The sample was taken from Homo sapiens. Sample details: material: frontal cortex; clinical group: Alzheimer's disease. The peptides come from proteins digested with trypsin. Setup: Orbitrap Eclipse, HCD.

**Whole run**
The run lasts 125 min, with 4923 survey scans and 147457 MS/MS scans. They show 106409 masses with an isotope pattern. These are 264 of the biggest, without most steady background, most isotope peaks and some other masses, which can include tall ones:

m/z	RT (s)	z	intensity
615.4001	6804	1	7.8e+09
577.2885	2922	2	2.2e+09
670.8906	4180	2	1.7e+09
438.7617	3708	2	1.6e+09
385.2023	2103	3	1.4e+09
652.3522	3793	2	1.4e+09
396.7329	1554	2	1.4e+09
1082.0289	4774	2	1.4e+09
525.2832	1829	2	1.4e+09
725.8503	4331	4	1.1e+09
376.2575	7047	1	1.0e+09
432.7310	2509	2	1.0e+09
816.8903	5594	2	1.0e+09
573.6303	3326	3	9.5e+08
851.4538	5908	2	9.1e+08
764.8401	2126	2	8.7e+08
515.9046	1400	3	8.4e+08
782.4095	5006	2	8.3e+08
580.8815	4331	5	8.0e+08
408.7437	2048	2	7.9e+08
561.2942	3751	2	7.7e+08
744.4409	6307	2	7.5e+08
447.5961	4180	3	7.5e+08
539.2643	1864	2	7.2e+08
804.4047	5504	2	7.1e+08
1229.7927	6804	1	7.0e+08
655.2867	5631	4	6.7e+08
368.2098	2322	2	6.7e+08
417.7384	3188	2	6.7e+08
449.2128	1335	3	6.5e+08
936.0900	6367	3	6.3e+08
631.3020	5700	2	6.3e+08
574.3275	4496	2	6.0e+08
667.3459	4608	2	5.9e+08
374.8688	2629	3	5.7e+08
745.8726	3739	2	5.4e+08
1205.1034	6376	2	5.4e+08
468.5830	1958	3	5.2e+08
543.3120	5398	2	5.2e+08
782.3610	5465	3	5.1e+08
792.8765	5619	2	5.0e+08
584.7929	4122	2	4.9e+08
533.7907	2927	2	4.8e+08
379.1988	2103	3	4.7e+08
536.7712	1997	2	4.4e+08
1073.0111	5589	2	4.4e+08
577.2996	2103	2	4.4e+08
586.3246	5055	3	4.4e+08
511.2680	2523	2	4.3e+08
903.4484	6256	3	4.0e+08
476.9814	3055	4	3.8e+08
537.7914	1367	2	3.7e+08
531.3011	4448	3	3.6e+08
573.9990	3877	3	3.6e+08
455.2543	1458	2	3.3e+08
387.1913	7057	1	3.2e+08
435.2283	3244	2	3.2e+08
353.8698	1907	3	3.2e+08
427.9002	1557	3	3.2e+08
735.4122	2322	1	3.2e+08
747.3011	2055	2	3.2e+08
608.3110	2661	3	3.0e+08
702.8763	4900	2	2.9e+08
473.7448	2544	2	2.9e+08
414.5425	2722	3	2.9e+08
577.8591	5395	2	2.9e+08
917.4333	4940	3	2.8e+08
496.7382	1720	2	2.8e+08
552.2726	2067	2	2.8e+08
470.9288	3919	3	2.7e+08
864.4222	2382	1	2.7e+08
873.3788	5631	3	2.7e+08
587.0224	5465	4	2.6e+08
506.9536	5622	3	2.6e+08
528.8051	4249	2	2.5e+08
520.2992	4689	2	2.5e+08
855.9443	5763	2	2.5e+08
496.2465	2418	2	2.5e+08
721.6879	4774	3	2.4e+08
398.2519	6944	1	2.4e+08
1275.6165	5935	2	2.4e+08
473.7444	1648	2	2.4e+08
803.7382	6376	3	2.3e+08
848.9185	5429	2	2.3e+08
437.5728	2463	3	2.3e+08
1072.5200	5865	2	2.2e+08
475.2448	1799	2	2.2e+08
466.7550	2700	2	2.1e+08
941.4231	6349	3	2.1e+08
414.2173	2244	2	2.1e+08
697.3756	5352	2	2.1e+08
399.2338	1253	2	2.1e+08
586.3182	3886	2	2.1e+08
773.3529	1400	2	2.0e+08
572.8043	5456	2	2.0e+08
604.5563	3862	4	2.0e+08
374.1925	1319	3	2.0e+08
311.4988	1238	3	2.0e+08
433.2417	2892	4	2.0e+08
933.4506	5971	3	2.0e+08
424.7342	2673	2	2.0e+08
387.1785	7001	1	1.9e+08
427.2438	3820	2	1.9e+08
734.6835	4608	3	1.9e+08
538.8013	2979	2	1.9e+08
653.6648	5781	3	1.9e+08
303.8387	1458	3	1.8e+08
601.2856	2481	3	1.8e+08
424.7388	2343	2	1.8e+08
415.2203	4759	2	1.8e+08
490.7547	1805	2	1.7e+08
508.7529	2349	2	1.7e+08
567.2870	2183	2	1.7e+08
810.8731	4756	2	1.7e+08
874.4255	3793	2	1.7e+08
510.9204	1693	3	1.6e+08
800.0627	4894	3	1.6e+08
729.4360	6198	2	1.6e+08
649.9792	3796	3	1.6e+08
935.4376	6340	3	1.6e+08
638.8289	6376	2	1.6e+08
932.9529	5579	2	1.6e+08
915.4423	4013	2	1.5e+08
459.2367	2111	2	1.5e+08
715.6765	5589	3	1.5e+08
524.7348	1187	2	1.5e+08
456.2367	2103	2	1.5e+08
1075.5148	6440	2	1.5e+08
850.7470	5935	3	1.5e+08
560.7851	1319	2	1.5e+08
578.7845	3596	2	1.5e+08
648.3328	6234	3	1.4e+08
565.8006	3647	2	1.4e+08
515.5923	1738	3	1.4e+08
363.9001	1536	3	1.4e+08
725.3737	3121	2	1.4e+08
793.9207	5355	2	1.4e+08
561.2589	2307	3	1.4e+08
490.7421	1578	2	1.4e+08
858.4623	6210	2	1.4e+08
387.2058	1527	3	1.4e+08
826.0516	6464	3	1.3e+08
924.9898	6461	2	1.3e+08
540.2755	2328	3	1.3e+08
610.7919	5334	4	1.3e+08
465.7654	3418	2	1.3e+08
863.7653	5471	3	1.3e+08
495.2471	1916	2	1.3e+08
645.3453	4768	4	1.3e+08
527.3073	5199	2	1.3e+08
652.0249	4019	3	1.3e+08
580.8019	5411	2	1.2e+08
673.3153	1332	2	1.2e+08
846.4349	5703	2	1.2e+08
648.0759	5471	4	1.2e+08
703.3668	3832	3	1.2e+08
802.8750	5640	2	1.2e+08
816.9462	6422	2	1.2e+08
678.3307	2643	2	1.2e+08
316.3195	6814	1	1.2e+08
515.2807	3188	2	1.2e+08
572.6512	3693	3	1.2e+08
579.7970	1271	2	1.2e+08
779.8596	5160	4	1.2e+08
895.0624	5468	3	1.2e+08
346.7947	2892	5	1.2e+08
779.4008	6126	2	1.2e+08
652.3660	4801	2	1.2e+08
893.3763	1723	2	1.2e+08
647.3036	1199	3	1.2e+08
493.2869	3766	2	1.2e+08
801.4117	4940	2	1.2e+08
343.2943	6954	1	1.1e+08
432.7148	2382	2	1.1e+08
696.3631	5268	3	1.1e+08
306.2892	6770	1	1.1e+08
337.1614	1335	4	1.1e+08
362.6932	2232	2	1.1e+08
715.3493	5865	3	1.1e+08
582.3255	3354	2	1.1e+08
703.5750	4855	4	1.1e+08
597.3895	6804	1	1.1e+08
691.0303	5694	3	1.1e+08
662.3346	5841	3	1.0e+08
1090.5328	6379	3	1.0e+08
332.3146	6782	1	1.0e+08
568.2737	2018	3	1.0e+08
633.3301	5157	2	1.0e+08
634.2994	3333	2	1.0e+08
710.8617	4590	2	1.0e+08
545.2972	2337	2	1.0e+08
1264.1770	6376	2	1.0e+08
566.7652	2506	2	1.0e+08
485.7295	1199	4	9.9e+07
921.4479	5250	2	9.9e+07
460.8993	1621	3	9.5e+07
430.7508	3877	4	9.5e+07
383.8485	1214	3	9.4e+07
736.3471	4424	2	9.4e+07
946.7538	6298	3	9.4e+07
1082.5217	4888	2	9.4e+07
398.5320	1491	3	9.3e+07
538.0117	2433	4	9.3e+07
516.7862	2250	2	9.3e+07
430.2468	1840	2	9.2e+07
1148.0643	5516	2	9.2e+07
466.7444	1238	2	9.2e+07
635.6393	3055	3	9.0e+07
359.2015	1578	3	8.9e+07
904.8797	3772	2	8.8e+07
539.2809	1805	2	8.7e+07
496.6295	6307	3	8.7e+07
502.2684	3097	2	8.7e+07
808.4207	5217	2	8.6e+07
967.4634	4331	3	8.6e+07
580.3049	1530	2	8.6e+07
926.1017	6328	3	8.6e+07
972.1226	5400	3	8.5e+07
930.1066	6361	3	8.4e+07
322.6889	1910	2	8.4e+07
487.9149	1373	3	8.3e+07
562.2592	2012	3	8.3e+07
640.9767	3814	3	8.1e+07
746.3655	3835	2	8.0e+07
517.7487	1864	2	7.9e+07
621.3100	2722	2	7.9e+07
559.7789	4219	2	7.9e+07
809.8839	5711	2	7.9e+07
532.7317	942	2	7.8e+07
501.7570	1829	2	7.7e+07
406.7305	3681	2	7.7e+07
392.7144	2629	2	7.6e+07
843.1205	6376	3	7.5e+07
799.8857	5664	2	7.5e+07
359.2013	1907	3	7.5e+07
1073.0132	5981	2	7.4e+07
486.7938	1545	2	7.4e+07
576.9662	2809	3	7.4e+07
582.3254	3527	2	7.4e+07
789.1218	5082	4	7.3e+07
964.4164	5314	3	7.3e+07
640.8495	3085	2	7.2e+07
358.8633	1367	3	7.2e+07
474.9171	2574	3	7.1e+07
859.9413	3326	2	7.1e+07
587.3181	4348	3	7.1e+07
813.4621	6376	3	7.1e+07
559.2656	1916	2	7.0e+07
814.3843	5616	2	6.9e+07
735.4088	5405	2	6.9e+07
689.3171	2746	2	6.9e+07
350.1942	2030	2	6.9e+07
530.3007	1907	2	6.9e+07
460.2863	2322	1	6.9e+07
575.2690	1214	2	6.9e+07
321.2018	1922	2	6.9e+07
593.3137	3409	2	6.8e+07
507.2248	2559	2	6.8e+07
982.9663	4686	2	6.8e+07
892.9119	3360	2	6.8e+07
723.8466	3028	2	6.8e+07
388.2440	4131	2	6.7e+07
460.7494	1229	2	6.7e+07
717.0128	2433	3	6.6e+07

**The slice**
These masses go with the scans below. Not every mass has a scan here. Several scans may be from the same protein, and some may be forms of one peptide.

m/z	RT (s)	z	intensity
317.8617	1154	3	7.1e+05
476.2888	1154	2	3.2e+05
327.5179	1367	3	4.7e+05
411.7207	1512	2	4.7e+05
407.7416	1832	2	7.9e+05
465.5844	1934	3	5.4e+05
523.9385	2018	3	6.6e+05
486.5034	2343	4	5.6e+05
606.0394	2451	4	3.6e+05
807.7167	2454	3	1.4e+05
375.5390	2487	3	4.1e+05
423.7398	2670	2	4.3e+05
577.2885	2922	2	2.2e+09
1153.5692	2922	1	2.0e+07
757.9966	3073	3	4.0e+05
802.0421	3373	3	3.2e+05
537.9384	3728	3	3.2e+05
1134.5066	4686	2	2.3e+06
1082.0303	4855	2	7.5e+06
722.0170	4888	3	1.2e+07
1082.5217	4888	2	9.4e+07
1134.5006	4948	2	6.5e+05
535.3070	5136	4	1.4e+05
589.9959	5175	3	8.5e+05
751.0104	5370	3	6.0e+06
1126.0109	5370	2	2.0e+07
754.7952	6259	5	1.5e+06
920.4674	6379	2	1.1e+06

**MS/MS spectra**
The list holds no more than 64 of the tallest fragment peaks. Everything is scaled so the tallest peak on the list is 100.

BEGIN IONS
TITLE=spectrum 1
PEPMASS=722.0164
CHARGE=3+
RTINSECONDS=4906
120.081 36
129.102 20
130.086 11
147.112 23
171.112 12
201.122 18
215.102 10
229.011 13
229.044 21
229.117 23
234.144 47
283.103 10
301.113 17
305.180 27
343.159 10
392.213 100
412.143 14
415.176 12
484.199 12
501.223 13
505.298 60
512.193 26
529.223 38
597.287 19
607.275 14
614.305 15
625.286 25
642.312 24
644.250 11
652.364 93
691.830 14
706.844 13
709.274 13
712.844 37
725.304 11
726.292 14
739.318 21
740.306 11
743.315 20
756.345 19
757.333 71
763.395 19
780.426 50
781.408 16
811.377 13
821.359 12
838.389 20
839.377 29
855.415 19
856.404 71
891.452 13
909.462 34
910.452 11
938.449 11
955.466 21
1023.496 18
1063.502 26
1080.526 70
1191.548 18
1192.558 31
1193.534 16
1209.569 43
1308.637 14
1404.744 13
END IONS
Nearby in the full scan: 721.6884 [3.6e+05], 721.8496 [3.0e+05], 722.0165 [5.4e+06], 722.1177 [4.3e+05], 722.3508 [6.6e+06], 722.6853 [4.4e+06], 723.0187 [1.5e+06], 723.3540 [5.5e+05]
Peptide: LGEDNIN(+0.98)VVEGNEQFISASK - 0.98
Source protein: Serine protease 1 (PRSS1, P00760, Bos taurus), a common contaminant
Marked peaks:
120.081: imm. F
129.102: y1-18
130.086: y1-17
147.112: y1
171.112: b2
201.122: int(IS)
215.102: int(N(+0.98)V)
229.117: int(IN(+0.98))
234.144: y2
283.103: int(EGN-18)
301.113: int(EGN)
305.180: y3
343.159: int(DNI)
392.213: y4
415.176: b4
505.298: y5
512.193: b5-17
529.223: b5
625.286: b6-17
642.312: b6
652.364: y6
739.318: b7-18
740.306: b7-17
757.333: b7
763.395: y7-17
780.426: y7
838.389: b8-18
839.377: b8-17
856.404: b8
891.452: y8-18
909.462: y8
938.449: b9-17
955.466: b9
1063.502: y10-17
1080.526: y10
1209.569: y11
1308.637: y12

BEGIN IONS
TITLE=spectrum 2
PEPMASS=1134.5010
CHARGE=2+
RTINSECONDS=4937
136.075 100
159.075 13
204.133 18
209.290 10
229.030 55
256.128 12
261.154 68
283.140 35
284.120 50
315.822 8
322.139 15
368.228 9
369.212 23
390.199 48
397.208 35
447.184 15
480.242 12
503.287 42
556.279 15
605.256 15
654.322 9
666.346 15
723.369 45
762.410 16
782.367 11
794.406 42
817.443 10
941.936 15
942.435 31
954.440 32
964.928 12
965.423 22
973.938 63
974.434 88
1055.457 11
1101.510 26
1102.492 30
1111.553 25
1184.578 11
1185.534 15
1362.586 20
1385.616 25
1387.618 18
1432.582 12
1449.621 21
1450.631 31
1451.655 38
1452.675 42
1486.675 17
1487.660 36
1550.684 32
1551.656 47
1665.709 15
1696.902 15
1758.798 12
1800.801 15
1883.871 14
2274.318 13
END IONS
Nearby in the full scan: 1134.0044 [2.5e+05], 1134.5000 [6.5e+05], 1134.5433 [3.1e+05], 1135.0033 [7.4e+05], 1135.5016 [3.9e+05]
Peptide: SAYPGQ(+0.98)ITSNM(+15.99)FC(+57.02)AGYLEGGK - 0.95
Source protein: Serine protease 1 (PRSS1, P00760, Bos taurus), a common contaminant
Marked peaks:
136.075: imm. Y
159.075: b2
204.133: y2
261.154: y3
322.139: b3
390.199: y4
397.208: int(PGQ(+0.98)I)
503.287: y5
605.256: b6
666.346: y6
723.369: y7
794.406: y8
941.936: y18-64^2+
942.435: y18-64^2+ M+1
954.440: y9
964.928: y18-18^2+
965.423: y18-17^2+
973.938: y18^2+
974.434: y18^2+ M+1
1055.457: y19^2+
1101.510: y10
1362.586: y12
1385.616: y13-64
1432.582: y13-17
1449.621: y13
1450.631: y13 M+1
1486.675: y14-64
1550.684: y14

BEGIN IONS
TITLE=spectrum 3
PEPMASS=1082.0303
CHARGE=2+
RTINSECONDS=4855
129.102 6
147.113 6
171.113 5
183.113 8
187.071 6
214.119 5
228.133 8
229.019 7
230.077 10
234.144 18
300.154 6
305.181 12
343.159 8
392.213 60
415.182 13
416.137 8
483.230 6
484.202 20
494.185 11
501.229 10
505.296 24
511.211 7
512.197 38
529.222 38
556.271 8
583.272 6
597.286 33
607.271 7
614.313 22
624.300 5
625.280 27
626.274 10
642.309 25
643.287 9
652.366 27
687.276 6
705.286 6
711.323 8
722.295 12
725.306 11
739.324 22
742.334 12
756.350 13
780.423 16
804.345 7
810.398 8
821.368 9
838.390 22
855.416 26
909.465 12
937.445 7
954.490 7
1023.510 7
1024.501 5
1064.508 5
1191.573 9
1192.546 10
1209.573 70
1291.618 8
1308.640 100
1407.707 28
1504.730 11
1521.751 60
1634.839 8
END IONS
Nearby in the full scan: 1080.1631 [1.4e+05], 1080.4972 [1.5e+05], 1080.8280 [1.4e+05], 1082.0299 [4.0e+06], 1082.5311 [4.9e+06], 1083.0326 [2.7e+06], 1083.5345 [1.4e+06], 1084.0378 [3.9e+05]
Relative to scan 1, the neutral mass is about 0.98 Da lighter. Recurring here: that scan's y3, y4, y5, y6, y7, y8, y11 and y12. Moved by the same mass: that scan's b7 to 756.350, b8 to 855.416, b9 to 954.490.
Peptide: LGEDNINVVEGNEQFISASK - 0.99
Source protein: Serine protease 1 (PRSS1, P00760, Bos taurus), a common contaminant
Marked peaks:
129.102: y1-18
147.113: y1
171.113: b2
187.071: int(GE)
214.119: int(NV)
228.133: int(NI)
230.077: int(DN)
234.144: y2
300.154: b3
305.181: y3
343.159: int(DNI)
392.213: y4
415.182: b4
501.229: a5
505.296: y5
511.211: b5-18
512.197: b5-17
529.222: b5
614.313: a6
624.300: b6-18
625.280: b6-17
642.309: b6
652.366: y6
739.324: b7-17
756.350: b7
780.423: y7
838.390: b8-17
855.416: b8
909.465: y8
954.490: b9
1023.510: y9
1191.573: y11-18
1192.546: y11-17
1209.573: y11
1291.618: y12-17
1308.640: y12
1407.707: y13
1504.730: y14-17
1521.751: y14
1634.839: y15

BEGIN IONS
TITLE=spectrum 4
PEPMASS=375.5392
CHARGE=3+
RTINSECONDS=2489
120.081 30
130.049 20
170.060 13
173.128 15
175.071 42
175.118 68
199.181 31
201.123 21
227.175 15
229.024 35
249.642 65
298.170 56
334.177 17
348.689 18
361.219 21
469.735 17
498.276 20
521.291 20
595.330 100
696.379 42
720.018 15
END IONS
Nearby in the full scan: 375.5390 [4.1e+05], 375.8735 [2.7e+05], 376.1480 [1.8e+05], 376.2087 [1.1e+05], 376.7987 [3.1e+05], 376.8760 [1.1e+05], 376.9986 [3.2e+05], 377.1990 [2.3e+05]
Peptide: DSLITPHVSR - 0.99
Source protein: E3 SUMO-protein ligase RanBP2 (RANBP2, P49792) (or a close relative)
Marked peaks:
173.128: int(SL-28)
175.071: a2
175.118: y1
199.181: int(LI-28)
201.123: int(SL)
227.175: int(LI)
249.642: y4^2+
298.170: y5^2+
348.689: y6^2+
361.219: y3
498.276: y4
595.330: y5
696.379: y6

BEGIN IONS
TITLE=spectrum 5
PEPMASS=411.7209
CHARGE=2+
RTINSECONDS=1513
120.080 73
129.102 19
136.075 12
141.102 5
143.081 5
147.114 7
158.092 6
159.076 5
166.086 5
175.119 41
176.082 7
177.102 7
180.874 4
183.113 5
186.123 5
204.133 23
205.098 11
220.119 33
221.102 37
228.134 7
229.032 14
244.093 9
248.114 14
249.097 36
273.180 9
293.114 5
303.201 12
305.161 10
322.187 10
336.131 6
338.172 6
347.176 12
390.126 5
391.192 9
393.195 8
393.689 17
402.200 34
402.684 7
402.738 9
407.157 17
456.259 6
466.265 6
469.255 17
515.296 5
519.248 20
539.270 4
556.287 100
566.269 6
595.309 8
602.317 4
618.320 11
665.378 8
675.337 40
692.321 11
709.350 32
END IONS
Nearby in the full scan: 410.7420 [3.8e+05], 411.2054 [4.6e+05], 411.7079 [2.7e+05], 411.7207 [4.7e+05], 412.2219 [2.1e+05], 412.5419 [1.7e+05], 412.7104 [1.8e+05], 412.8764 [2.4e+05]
Peptide: INEYVGK - 0.90
Source protein: Hamartin (TSC1, Q92574)
Marked peaks:
129.102: y1-18
136.075: imm. Y
147.114: y1
186.123: y2-18
204.133: y2
228.134: b2
303.201: y3
466.265: y4
595.309: y5
692.321: y6-17
709.350: y6

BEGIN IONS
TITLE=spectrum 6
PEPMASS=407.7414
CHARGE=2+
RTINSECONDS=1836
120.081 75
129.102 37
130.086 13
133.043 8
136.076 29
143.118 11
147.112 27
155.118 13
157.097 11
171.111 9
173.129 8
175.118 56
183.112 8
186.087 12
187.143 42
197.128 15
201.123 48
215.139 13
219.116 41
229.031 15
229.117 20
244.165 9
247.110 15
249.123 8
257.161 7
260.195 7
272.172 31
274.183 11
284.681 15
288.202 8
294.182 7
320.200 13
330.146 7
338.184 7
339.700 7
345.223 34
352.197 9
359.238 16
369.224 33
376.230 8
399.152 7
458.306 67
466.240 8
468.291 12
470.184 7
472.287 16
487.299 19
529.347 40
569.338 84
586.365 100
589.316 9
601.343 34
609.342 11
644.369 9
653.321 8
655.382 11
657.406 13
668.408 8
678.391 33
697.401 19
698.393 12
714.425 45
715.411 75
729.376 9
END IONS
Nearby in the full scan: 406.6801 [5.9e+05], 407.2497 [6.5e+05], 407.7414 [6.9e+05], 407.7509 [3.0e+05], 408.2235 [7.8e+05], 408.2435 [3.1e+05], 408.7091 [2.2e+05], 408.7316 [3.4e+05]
Peptide: VEQLAVR - 0.98
Source protein: E3 SUMO-protein ligase RanBP2 (RANBP2, P49792)
Marked peaks:
175.118: y1
201.123: a2
229.117: b2
257.161: y2-17
274.183: y2
345.223: y3
458.306: y4
569.338: y5-17
586.365: y5
697.401: y6-18
698.393: y6-17
715.411: y6

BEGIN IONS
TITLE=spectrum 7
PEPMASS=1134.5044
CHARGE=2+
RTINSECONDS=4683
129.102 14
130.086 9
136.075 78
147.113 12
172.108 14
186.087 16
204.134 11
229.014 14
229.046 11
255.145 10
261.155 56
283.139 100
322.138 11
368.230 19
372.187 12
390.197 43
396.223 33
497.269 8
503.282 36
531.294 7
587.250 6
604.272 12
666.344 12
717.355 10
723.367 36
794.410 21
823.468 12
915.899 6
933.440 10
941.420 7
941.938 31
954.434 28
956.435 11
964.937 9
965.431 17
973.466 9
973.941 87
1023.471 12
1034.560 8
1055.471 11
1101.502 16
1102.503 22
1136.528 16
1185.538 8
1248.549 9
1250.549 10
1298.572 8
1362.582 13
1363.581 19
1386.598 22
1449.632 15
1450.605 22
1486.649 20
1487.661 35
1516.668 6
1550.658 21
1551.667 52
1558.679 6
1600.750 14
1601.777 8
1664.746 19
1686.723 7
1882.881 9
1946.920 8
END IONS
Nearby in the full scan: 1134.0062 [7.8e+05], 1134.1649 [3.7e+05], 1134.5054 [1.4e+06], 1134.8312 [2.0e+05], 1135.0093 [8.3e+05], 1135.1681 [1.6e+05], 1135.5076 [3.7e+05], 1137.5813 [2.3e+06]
The same precursor as scan 2, but 4 min earlier. A modification may sit on another residue here, which would move the fragments between the two sites. Shared peaks include that scan's y5, y6, y7, y8, y9, y10, y18^2+ and y19^2+.
Peptide: SAYPGQITSN(+0.98)M(+15.99)FC(+57.02)AGYLEGGK - 0.90
Source protein: Serine protease 1 (PRSS1, P00760, Bos taurus), a common contaminant
Marked peaks:
129.102: y1-18
130.086: y1-17
136.075: imm. Y
147.113: y1
186.087: int(GQ)
204.134: y2
261.155: y3
283.139: int(PGQ)
322.138: b3
372.187: y4-18
390.197: y4
396.223: int(PGQI)
497.269: int(PGQIT)
503.282: y5
587.250: b6-17
604.272: b6
666.344: y6
717.355: b7
723.367: y7
794.410: y8
941.938: y18-64^2+
954.434: y9
964.937: y18-18^2+
965.431: y18-17^2+
973.941: y18^2+
1023.471: y19-64^2+
1055.471: y19^2+
1101.502: y10
1102.503: precursor-64^2+
1248.549: y11
1363.581: y12
1386.598: y13-64
1450.605: y13
1551.667: y14
1664.746: y15

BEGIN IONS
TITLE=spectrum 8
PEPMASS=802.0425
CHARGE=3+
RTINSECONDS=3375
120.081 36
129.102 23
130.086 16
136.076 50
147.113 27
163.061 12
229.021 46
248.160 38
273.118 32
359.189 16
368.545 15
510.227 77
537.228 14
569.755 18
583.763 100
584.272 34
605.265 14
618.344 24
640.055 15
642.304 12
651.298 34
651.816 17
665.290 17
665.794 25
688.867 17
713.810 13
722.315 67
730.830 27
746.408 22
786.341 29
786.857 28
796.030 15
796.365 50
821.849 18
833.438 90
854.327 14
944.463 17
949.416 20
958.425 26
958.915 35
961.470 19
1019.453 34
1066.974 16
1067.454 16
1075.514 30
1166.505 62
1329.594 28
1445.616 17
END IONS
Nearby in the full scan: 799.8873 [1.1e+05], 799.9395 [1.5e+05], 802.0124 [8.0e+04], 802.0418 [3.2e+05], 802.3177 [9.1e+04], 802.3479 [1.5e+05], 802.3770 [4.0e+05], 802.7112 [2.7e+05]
Peptide: (-17.03)-QLQHDREEFYNQSQELQTK - 0.99
Source protein: Hamartin (TSC1, Q92574)
Marked peaks:
120.081: imm. F
129.102: y1-18
130.086: y1-17
136.076: imm. Y
147.113: y1
248.160: y2
359.189: y3-17
510.227: b8^2+
583.763: b9^2+
605.265: b5
618.344: y5
665.290: b10^2+
665.794: b10^2+ M+1
713.810: b11-17^2+
722.315: b11^2+
746.408: y6
786.341: b12^2+
796.030: precursor-18^3+
796.365: precursor-17^3+
833.438: y7
944.463: y8-17
949.416: b15-18^2+
958.425: b15^2+
1019.453: b8
1166.505: b9
1329.594: b10

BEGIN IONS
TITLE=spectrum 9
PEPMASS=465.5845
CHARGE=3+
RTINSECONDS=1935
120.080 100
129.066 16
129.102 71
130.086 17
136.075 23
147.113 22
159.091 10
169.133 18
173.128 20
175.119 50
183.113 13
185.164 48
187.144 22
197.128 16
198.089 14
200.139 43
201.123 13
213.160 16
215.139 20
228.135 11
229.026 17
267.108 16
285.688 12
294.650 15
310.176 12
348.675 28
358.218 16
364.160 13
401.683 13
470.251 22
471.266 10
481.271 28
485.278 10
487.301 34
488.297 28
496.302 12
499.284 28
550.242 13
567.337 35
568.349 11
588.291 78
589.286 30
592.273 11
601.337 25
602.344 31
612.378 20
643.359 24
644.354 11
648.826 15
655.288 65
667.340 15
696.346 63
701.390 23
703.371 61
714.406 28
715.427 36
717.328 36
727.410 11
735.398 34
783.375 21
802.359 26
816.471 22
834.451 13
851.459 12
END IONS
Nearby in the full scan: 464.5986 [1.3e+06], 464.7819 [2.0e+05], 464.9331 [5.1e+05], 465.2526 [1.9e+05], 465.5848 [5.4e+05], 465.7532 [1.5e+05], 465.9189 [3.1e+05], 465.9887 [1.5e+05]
Peptide: KTAPTLSPEHWK - 0.90
Source protein: Chromosome alignment-maintaining phosphoprotein 1 (CHAMP1, Q96JM3)
Marked peaks:
129.102: y1-18
130.086: y1-17
147.113: y1
159.091: imm. W
348.675: y5^2+
470.251: y3
481.271: b5-18
499.284: b5
612.378: b6
696.346: y5
783.375: y6

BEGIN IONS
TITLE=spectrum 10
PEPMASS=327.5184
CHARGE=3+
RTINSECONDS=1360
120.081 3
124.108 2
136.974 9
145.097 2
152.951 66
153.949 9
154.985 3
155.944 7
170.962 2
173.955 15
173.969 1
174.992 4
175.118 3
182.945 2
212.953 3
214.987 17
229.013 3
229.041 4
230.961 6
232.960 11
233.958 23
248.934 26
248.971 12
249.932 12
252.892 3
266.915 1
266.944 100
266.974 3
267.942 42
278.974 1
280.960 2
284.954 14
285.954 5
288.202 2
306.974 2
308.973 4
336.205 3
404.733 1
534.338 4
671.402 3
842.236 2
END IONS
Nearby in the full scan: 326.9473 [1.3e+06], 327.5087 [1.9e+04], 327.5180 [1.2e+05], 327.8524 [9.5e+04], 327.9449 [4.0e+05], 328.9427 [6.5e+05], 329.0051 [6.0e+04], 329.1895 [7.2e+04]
Peptide: TAHHFVIR - 0.90
Source protein: Hamartin (TSC1, Q92574)
Marked peaks:
120.081: imm. F
145.097: a2
175.118: y1
288.202: y2
336.205: y5^2+
404.733: y6^2+
534.338: y4
671.402: y5

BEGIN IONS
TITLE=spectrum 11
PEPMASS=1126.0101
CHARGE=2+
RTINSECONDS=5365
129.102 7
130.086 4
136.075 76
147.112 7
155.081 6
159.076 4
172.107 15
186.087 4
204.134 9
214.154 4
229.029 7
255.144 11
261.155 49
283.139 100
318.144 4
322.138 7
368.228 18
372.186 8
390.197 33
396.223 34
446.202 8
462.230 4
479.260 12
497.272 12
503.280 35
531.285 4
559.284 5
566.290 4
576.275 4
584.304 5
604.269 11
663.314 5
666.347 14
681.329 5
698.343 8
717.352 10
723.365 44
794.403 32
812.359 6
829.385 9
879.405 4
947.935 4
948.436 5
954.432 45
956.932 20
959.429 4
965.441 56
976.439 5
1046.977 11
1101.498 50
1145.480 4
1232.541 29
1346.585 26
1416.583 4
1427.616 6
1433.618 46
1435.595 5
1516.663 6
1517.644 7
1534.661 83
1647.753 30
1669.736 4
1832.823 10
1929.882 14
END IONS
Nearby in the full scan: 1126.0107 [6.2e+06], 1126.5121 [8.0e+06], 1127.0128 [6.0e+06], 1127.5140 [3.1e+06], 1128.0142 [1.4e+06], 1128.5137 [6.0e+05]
Against scan 2, this peptide measures about 16.98 Da lighter. Shared peaks include scan 2's y3, y4, y5, y6, y7, y8, y9 and y10. Shifted by that mass, divided by the ion's charge: that scan's y18^2+ to 965.441, y19^2+ to 1046.977.
Peptide: SAYPGQITSNMFC(+57.02)AGYLEGGK - 0.99
Source protein: Serine protease 1 (PRSS1, P00760, Bos taurus), a common contaminant
Marked peaks:
129.102: y1-18
130.086: y1-17
136.075: imm. Y
147.112: y1
155.081: int(PG)
159.076: b2
186.087: int(GQ)
204.134: y2
261.155: y3
283.139: int(PGQ)
318.144: int(YPG)
322.138: b3
372.186: y4-18
390.197: y4
396.223: int(PGQI)
446.202: int(YPGQ)
497.272: int(PGQIT)
503.280: y5
576.275: a6
584.304: int(PGQITS)
604.269: b6
666.347: y6
717.352: b7
723.365: y7
794.403: y8
879.405: y16-18^2+
954.432: y9
956.932: y18-17^2+
965.441: y18^2+
1046.977: y19^2+
1101.498: y10
1232.541: y11
1346.585: y12
1416.583: y13-17
1433.618: y13
1516.663: y14-18
1517.644: y14-17
1534.661: y14
1647.753: y15
1832.823: y17
1929.882: y18

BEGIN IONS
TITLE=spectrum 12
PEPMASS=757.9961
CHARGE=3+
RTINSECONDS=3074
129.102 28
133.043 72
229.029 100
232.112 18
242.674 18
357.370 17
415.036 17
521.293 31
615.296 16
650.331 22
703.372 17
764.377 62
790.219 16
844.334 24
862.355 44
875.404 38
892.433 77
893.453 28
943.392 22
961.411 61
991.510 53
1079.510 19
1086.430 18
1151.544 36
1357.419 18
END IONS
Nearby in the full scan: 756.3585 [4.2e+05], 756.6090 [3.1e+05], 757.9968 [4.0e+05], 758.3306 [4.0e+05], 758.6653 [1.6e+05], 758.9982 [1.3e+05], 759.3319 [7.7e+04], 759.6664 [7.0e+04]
Peptide: KGQWDC(+57.02)SVC(+57.02)C(+57.02)VQNESSSLK - 0.99
Source protein: E3 SUMO-protein ligase RanBP2 (RANBP2, P49792)
Marked peaks:
129.102: y1-18
133.043: imm. C(cam)
521.293: y5
615.296: b5
650.331: y6
764.377: y7
844.334: b7-18
862.355: b7
875.404: y8-17
892.433: y8
943.392: b8-18
961.411: b8
991.510: y9
1151.544: y10

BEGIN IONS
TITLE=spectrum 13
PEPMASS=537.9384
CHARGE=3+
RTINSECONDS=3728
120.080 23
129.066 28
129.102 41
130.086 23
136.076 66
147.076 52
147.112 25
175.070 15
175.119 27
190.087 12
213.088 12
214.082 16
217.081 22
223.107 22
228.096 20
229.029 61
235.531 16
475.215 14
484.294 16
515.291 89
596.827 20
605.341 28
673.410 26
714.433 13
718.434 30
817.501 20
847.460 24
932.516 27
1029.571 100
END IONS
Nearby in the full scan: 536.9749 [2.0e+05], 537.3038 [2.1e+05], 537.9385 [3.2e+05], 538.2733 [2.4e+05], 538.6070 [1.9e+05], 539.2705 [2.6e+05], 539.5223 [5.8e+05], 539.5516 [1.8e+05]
Peptide: SSGTSYPDVLK(+57.02)C(+57.02)LK - 0.75
Source protein: Serine protease 1 (PRSS1, P00760, Bos taurus), a common contaminant, if the peptide is right
Marked peaks:
129.102: y1-18
130.086: y1-17
136.076: imm. Y
147.076: a2
147.112: y1
175.070: b2
213.088: int(PD)
214.082: b3-18
475.215: int(YPDV)
515.291: y8^2+
596.827: y9^2+
605.341: y4
718.434: y5
817.501: y6
932.516: y7
1029.571: y8

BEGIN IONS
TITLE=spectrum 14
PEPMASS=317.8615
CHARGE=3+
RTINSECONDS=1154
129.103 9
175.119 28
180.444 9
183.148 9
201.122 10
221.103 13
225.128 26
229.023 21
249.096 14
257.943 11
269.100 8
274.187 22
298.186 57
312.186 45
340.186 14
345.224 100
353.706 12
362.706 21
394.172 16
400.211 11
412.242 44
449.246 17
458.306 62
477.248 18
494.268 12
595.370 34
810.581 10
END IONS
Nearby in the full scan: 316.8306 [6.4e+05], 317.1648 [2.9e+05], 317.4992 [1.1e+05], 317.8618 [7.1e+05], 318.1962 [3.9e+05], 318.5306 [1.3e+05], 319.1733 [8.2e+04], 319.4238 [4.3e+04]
Peptide: KVEHLAVR - 0.99
Source protein: E3 SUMO-protein ligase RanBP2 (RANBP2, P49792) (or a close relative)
Marked peaks:
175.119: y1
274.187: y2
298.186: y5^2+
312.186: precursor-17^3+
340.186: b3-17
345.224: y3
353.706: y6-18^2+
362.706: y6^2+
412.242: y7^2+
458.306: y4
477.248: b4-17
494.268: b4
595.370: y5

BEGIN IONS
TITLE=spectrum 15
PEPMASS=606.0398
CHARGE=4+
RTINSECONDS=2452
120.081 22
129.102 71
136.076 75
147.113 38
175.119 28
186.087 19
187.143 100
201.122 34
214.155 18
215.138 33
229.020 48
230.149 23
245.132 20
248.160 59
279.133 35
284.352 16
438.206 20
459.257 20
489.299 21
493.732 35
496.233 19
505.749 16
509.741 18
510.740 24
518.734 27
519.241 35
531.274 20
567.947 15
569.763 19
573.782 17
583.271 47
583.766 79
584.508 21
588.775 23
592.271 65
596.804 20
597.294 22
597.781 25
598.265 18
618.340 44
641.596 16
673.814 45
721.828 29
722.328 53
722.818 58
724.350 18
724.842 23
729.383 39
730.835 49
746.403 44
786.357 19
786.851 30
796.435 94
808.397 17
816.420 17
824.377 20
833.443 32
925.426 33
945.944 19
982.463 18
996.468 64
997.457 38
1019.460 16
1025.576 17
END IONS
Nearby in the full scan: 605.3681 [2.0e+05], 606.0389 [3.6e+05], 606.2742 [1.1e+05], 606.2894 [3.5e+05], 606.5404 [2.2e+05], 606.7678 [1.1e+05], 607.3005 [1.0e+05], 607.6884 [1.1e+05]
Relative to scan 8, the neutral mass is about 17.02 Da heavier. Shared peaks include scan 8's y1, y2, y5, y6 and y7. Moved by the same mass, divided by the ion's charge: scan 8's b8^2+ to 518.734, b9^2+ to 592.271, b10^2+ to 673.814, b11^2+ to 730.835.
Peptide: QLQHDREEFYNQSQELQTK - 0.99
Source protein: Hamartin (TSC1, Q92574)
Marked peaks:
120.081: imm. F
129.102: y1-18
136.076: imm. Y
147.113: y1
214.155: a2
230.149: y2-18
245.132: b4-18^2+
248.160: y2
489.299: y4
509.741: b8-18^2+
518.734: b8^2+
519.241: b8^2+ M+1
583.271: b9-18^2+
583.766: b9-17^2+
592.271: b9^2+
618.340: y5
673.814: b10^2+
721.828: b11-18^2+
722.328: b11-17^2+
729.383: y6-17
730.835: b11^2+
746.403: y6
786.357: b12-17^2+
816.420: y7-17
833.443: y7
1019.460: b8-17

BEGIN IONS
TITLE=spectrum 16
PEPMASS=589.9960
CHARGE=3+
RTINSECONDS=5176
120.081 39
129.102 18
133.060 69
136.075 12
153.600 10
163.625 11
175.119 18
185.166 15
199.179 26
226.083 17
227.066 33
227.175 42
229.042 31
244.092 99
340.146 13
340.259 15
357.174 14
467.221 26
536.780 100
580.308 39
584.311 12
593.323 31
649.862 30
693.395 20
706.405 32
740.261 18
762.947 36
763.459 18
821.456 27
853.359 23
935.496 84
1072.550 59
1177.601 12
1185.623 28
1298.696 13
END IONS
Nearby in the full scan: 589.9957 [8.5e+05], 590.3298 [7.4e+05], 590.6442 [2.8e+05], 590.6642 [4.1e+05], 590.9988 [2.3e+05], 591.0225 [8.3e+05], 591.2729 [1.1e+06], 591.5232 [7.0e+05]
Peptide: DQLLLLHNQLLYER - 0.99
Source protein: Hamartin (TSC1, Q92574)
Marked peaks:
136.075: imm. Y
175.119: y1
199.179: int(LL-28)
226.083: b2-18
227.066: b2-17
227.175: int(LL)
244.092: b2
340.146: b3-17
340.259: int(LLL)
357.174: b3
467.221: y3
536.780: y8^2+
580.308: y4
584.311: precursor-17^3+
593.323: y9^2+
649.862: y10^2+
693.395: y5
706.405: y11^2+
762.947: y12^2+
821.456: y6
935.496: y7
1072.550: y8
1185.623: y9

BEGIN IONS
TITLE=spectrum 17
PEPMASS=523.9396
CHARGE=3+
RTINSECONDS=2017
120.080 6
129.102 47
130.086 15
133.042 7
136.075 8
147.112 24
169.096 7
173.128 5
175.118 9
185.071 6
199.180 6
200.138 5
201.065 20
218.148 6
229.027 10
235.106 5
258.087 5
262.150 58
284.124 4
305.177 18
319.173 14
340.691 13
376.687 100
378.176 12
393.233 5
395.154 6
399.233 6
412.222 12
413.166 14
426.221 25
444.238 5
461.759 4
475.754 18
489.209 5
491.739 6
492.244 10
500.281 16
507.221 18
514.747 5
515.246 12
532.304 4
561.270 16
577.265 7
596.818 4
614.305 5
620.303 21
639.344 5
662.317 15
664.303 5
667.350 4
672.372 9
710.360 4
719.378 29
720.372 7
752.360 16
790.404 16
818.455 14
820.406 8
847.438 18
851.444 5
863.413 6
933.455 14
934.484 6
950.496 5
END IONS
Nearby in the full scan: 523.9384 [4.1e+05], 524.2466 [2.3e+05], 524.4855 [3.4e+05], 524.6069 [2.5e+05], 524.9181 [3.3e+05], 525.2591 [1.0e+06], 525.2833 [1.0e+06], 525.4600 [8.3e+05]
Peptide: RLETHDVVIEC(+57.02)AK - 0.99
Source protein: Hamartin (TSC1, Q92574)
Marked peaks:
129.102: y1-18
130.086: y1-17
133.042: imm. C(cam)
147.112: y1
200.138: y2-18
218.148: y2
319.173: b5^2+
376.687: b6^2+
378.176: y3
399.233: b3
426.221: b7^2+
475.754: b8^2+
489.209: y4-18
500.281: b4
507.221: y4
532.304: b9^2+
596.818: b10^2+
620.303: y5
719.378: y6
752.360: b6
851.444: b7
933.455: y8
950.496: b8

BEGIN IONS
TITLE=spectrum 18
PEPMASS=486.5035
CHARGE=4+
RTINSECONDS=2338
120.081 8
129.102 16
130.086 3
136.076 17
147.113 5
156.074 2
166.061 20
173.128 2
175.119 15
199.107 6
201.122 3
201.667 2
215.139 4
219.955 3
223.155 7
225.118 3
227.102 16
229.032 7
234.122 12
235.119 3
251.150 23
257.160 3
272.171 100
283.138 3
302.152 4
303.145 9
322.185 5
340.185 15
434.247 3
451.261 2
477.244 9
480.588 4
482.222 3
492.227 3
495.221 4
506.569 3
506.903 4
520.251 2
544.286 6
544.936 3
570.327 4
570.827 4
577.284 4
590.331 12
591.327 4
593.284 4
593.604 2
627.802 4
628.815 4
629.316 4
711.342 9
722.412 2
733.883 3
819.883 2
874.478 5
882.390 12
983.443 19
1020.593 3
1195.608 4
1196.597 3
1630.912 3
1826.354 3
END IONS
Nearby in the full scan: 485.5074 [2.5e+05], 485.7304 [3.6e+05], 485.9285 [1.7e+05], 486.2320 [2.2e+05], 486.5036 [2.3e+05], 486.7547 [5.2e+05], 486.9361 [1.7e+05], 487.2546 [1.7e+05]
Peptide: IHPELVTGSKDHELDPR - 0.99
Source protein: Hamartin (TSC1, Q92574)
Marked peaks:
175.119: y1
223.155: a2
251.150: b2
272.171: y2
340.185: int(PEL)
477.244: b4
495.221: int(DHEL)
577.284: y10^2+
590.331: b5
627.802: y11^2+
733.883: y13^2+

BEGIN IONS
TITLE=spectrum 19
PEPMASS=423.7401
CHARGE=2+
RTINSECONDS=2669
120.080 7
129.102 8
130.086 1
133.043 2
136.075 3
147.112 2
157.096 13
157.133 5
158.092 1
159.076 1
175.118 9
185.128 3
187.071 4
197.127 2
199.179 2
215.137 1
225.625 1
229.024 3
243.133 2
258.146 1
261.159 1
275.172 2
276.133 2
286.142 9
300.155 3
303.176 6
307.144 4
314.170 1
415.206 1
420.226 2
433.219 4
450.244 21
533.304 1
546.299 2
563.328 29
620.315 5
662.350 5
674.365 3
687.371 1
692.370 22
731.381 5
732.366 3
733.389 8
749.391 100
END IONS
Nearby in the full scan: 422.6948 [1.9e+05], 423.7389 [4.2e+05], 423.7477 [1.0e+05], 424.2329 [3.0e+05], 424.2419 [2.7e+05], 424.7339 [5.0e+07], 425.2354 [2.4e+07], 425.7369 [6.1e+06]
Peptide: IAELLC(+57.02)K - 0.90
Source protein: E3 SUMO-protein ligase RanBP2 (RANBP2, P49792) (or a close relative)
Marked peaks:
129.102: y1-18
130.086: y1-17
133.043: imm. C(cam)
147.112: y1
157.133: a2
185.128: b2
307.144: y2
314.170: b3
420.226: y3
533.304: y4
662.350: y5
733.389: y6
Probably co-isolated: VGELFQR, 2+, precursor 424.73. Ions: b2 157.096, y1 175.118, y2 303.176, y3 450.244, y4 563.328, y5 692.370, y6 749.391

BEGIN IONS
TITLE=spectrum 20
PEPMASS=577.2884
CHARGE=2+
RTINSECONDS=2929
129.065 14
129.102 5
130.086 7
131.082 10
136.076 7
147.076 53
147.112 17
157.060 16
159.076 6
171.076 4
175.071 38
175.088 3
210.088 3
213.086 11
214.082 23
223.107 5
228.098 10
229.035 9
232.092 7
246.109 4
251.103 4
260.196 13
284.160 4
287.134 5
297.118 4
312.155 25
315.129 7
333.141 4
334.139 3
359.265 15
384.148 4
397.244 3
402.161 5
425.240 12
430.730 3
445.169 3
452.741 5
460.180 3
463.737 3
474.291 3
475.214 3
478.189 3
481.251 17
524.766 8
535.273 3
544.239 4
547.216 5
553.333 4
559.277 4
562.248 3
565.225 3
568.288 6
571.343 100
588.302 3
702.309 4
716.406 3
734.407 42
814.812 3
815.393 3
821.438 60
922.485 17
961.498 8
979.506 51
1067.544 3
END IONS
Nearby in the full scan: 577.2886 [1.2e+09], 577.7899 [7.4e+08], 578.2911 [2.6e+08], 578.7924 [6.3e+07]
Peptide: SSGTSYPDVLK - 0.99
Source protein: Serine protease 1 (PRSS1, P00760, Bos taurus), a common contaminant
Marked peaks:
129.102: y1-18
130.086: y1-17
131.082: int(GT-28)
136.076: imm. Y
147.076: a2
147.112: y1
157.060: b2-18
159.076: int(GT)
175.071: b2
213.086: int(PD)
214.082: b3-18
223.107: int(SY-28)
228.098: int(SGT-18)
232.092: b3
246.109: int(SGT)
251.103: int(SY)
260.196: y2
312.155: int(PDV)
315.129: b4-18
333.141: b4
359.265: y3
402.161: b5-18
425.240: int(PDVL)
452.741: y8-18^2+
474.291: y4
475.214: int(YPDV)
481.251: y9-18^2+
524.766: y10-18^2+
553.333: y5-18
565.225: b6-18
568.288: precursor-18^2+
571.343: y5
734.407: y6
821.438: y7
922.485: y8
961.498: y9-18
979.506: y9

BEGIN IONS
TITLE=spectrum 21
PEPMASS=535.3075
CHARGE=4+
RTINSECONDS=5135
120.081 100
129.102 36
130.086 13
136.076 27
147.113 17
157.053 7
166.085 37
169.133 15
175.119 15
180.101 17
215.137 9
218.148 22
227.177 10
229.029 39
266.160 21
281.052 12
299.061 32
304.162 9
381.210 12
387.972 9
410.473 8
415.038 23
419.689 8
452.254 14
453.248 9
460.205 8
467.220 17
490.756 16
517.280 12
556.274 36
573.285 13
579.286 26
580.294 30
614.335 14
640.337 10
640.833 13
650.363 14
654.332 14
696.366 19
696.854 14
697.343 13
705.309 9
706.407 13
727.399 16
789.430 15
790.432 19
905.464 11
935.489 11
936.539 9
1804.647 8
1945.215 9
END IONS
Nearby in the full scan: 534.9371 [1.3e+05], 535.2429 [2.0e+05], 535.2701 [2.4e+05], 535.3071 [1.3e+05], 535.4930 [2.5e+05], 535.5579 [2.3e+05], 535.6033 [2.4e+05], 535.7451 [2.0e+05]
Relative to scan 16, the neutral mass is about 370.23 Da heavier. Shared peaks include that scan's y1, y3, y7 and y11^2+. Moved by the same mass: scan 16's b2 to 614.335 (b5 here), b3 to 727.399 (b6 here).
Peptide: TLRDQLLLLHNQLLYER - 0.90
Source protein: Hamartin (TSC1, Q92574)
Marked peaks:
136.076: imm. Y
175.119: y1
215.137: b2
304.162: y2
467.220: y3
614.335: b5
706.407: y11^2+
727.399: b6
935.489: y7
936.539: b8-17

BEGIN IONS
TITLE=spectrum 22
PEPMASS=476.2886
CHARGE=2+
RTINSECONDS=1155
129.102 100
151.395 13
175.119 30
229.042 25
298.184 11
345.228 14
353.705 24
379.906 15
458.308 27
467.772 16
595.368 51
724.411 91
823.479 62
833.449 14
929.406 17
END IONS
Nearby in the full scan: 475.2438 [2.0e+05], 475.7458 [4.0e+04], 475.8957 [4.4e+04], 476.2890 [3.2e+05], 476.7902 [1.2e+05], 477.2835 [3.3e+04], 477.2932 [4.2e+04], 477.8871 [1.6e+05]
Same neutral mass as scan 14, at another charge and at about the same time. Recurring here: that scan's y1, y3, y4, y5 and y5^2+.
Peptide: KVEHLAVR - 0.99
Source protein: E3 SUMO-protein ligase RanBP2 (RANBP2, P49792) (or a close relative)
Marked peaks:
175.119: y1
298.184: y5^2+
345.228: y3
353.705: y6-18^2+
458.308: y4
467.772: precursor-17^2+
595.368: y5
724.411: y6
823.479: y7

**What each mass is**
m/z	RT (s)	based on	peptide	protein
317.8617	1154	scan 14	KVEHLAVR	RANBP2 (or a close relative)
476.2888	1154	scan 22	KVEHLAVR	RANBP2 (or a close relative)
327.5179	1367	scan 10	TAHHFVIR	TSC1
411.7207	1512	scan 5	INEYVGK	TSC1
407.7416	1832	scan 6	VEQLAVR	RANBP2
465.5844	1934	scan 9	KTAPTLSPEHWK	CHAMP1
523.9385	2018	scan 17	RLETHDVVIEC(+57.02)AK	TSC1
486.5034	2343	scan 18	IHPELVTGSKDHELDPR	TSC1
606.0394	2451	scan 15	QLQHDREEFYNQSQELQTK	TSC1
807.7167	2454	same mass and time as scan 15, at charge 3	QLQHDREEFYNQSQELQTK	TSC1
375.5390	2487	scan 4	DSLITPHVSR	RANBP2 (or a close relative)
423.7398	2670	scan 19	IAELLC(+57.02)K	RANBP2 (or a close relative)
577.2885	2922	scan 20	SSGTSYPDVLK	PRSS1 of Bos taurus, a contaminant
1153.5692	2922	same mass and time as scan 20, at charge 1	SSGTSYPDVLK	PRSS1 of Bos taurus, a contaminant
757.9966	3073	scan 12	KGQWDC(+57.02)SVC(+57.02)C(+57.02)VQNESSSLK	RANBP2
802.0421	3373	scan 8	(-17.03)-QLQHDREEFYNQSQELQTK	TSC1
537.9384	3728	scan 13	SSGTSYPDVLK(+57.02)C(+57.02)LK (uncertain)	PRSS1 of Bos taurus, a contaminant, if the peptide is right
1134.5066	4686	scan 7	SAYPGQITSN(+0.98)M(+15.99)FC(+57.02)AGYLEGGK	PRSS1 of Bos taurus, a contaminant
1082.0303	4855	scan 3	LGEDNINVVEGNEQFISASK	PRSS1 of Bos taurus, a contaminant
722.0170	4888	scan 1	LGEDNIN(+0.98)VVEGNEQFISASK	PRSS1 of Bos taurus, a contaminant
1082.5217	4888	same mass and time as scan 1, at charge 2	LGEDNIN(+0.98)VVEGNEQFISASK	PRSS1 of Bos taurus, a contaminant
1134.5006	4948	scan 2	SAYPGQ(+0.98)ITSNM(+15.99)FC(+57.02)AGYLEGGK	PRSS1 of Bos taurus, a contaminant
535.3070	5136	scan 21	TLRDQLLLLHNQLLYER	TSC1
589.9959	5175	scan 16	DQLLLLHNQLLYER	TSC1
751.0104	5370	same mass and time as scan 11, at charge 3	SAYPGQITSNMFC(+57.02)AGYLEGGK	PRSS1 of Bos taurus, a contaminant
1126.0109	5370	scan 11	SAYPGQITSNMFC(+57.02)AGYLEGGK	PRSS1 of Bos taurus, a contaminant
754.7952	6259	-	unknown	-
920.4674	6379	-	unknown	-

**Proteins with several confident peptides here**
- Scans 1, 2, 3, 7, 11 and 20: 3 peptides of Serine protease 1 (PRSS1, P00760, Bos taurus), a common contaminant. These scans cover residues 73-92, 149-159 and 173-193 of its 246 residues. Scan 13 may belong here too.
- Scans 4, 6, 12, 14, 19 and 22: 5 peptides of E3 SUMO-protein ligase RanBP2 (RANBP2, P49792). These scans cover residues 100-106, 1782-1800, 2415-2422, 2446-2455 and 3017-3023 of its 3224 residues. 3 of the peptides could also come from a close relative.
- Scans 5, 8, 10, 15, 16, 17, 18 and 21: 7 peptides of Hamartin (TSC1, Q92574). These scans cover residues 76-82, 229-245, 249-261, 615-622, 690-706 and 781-799 of its 1164 residues.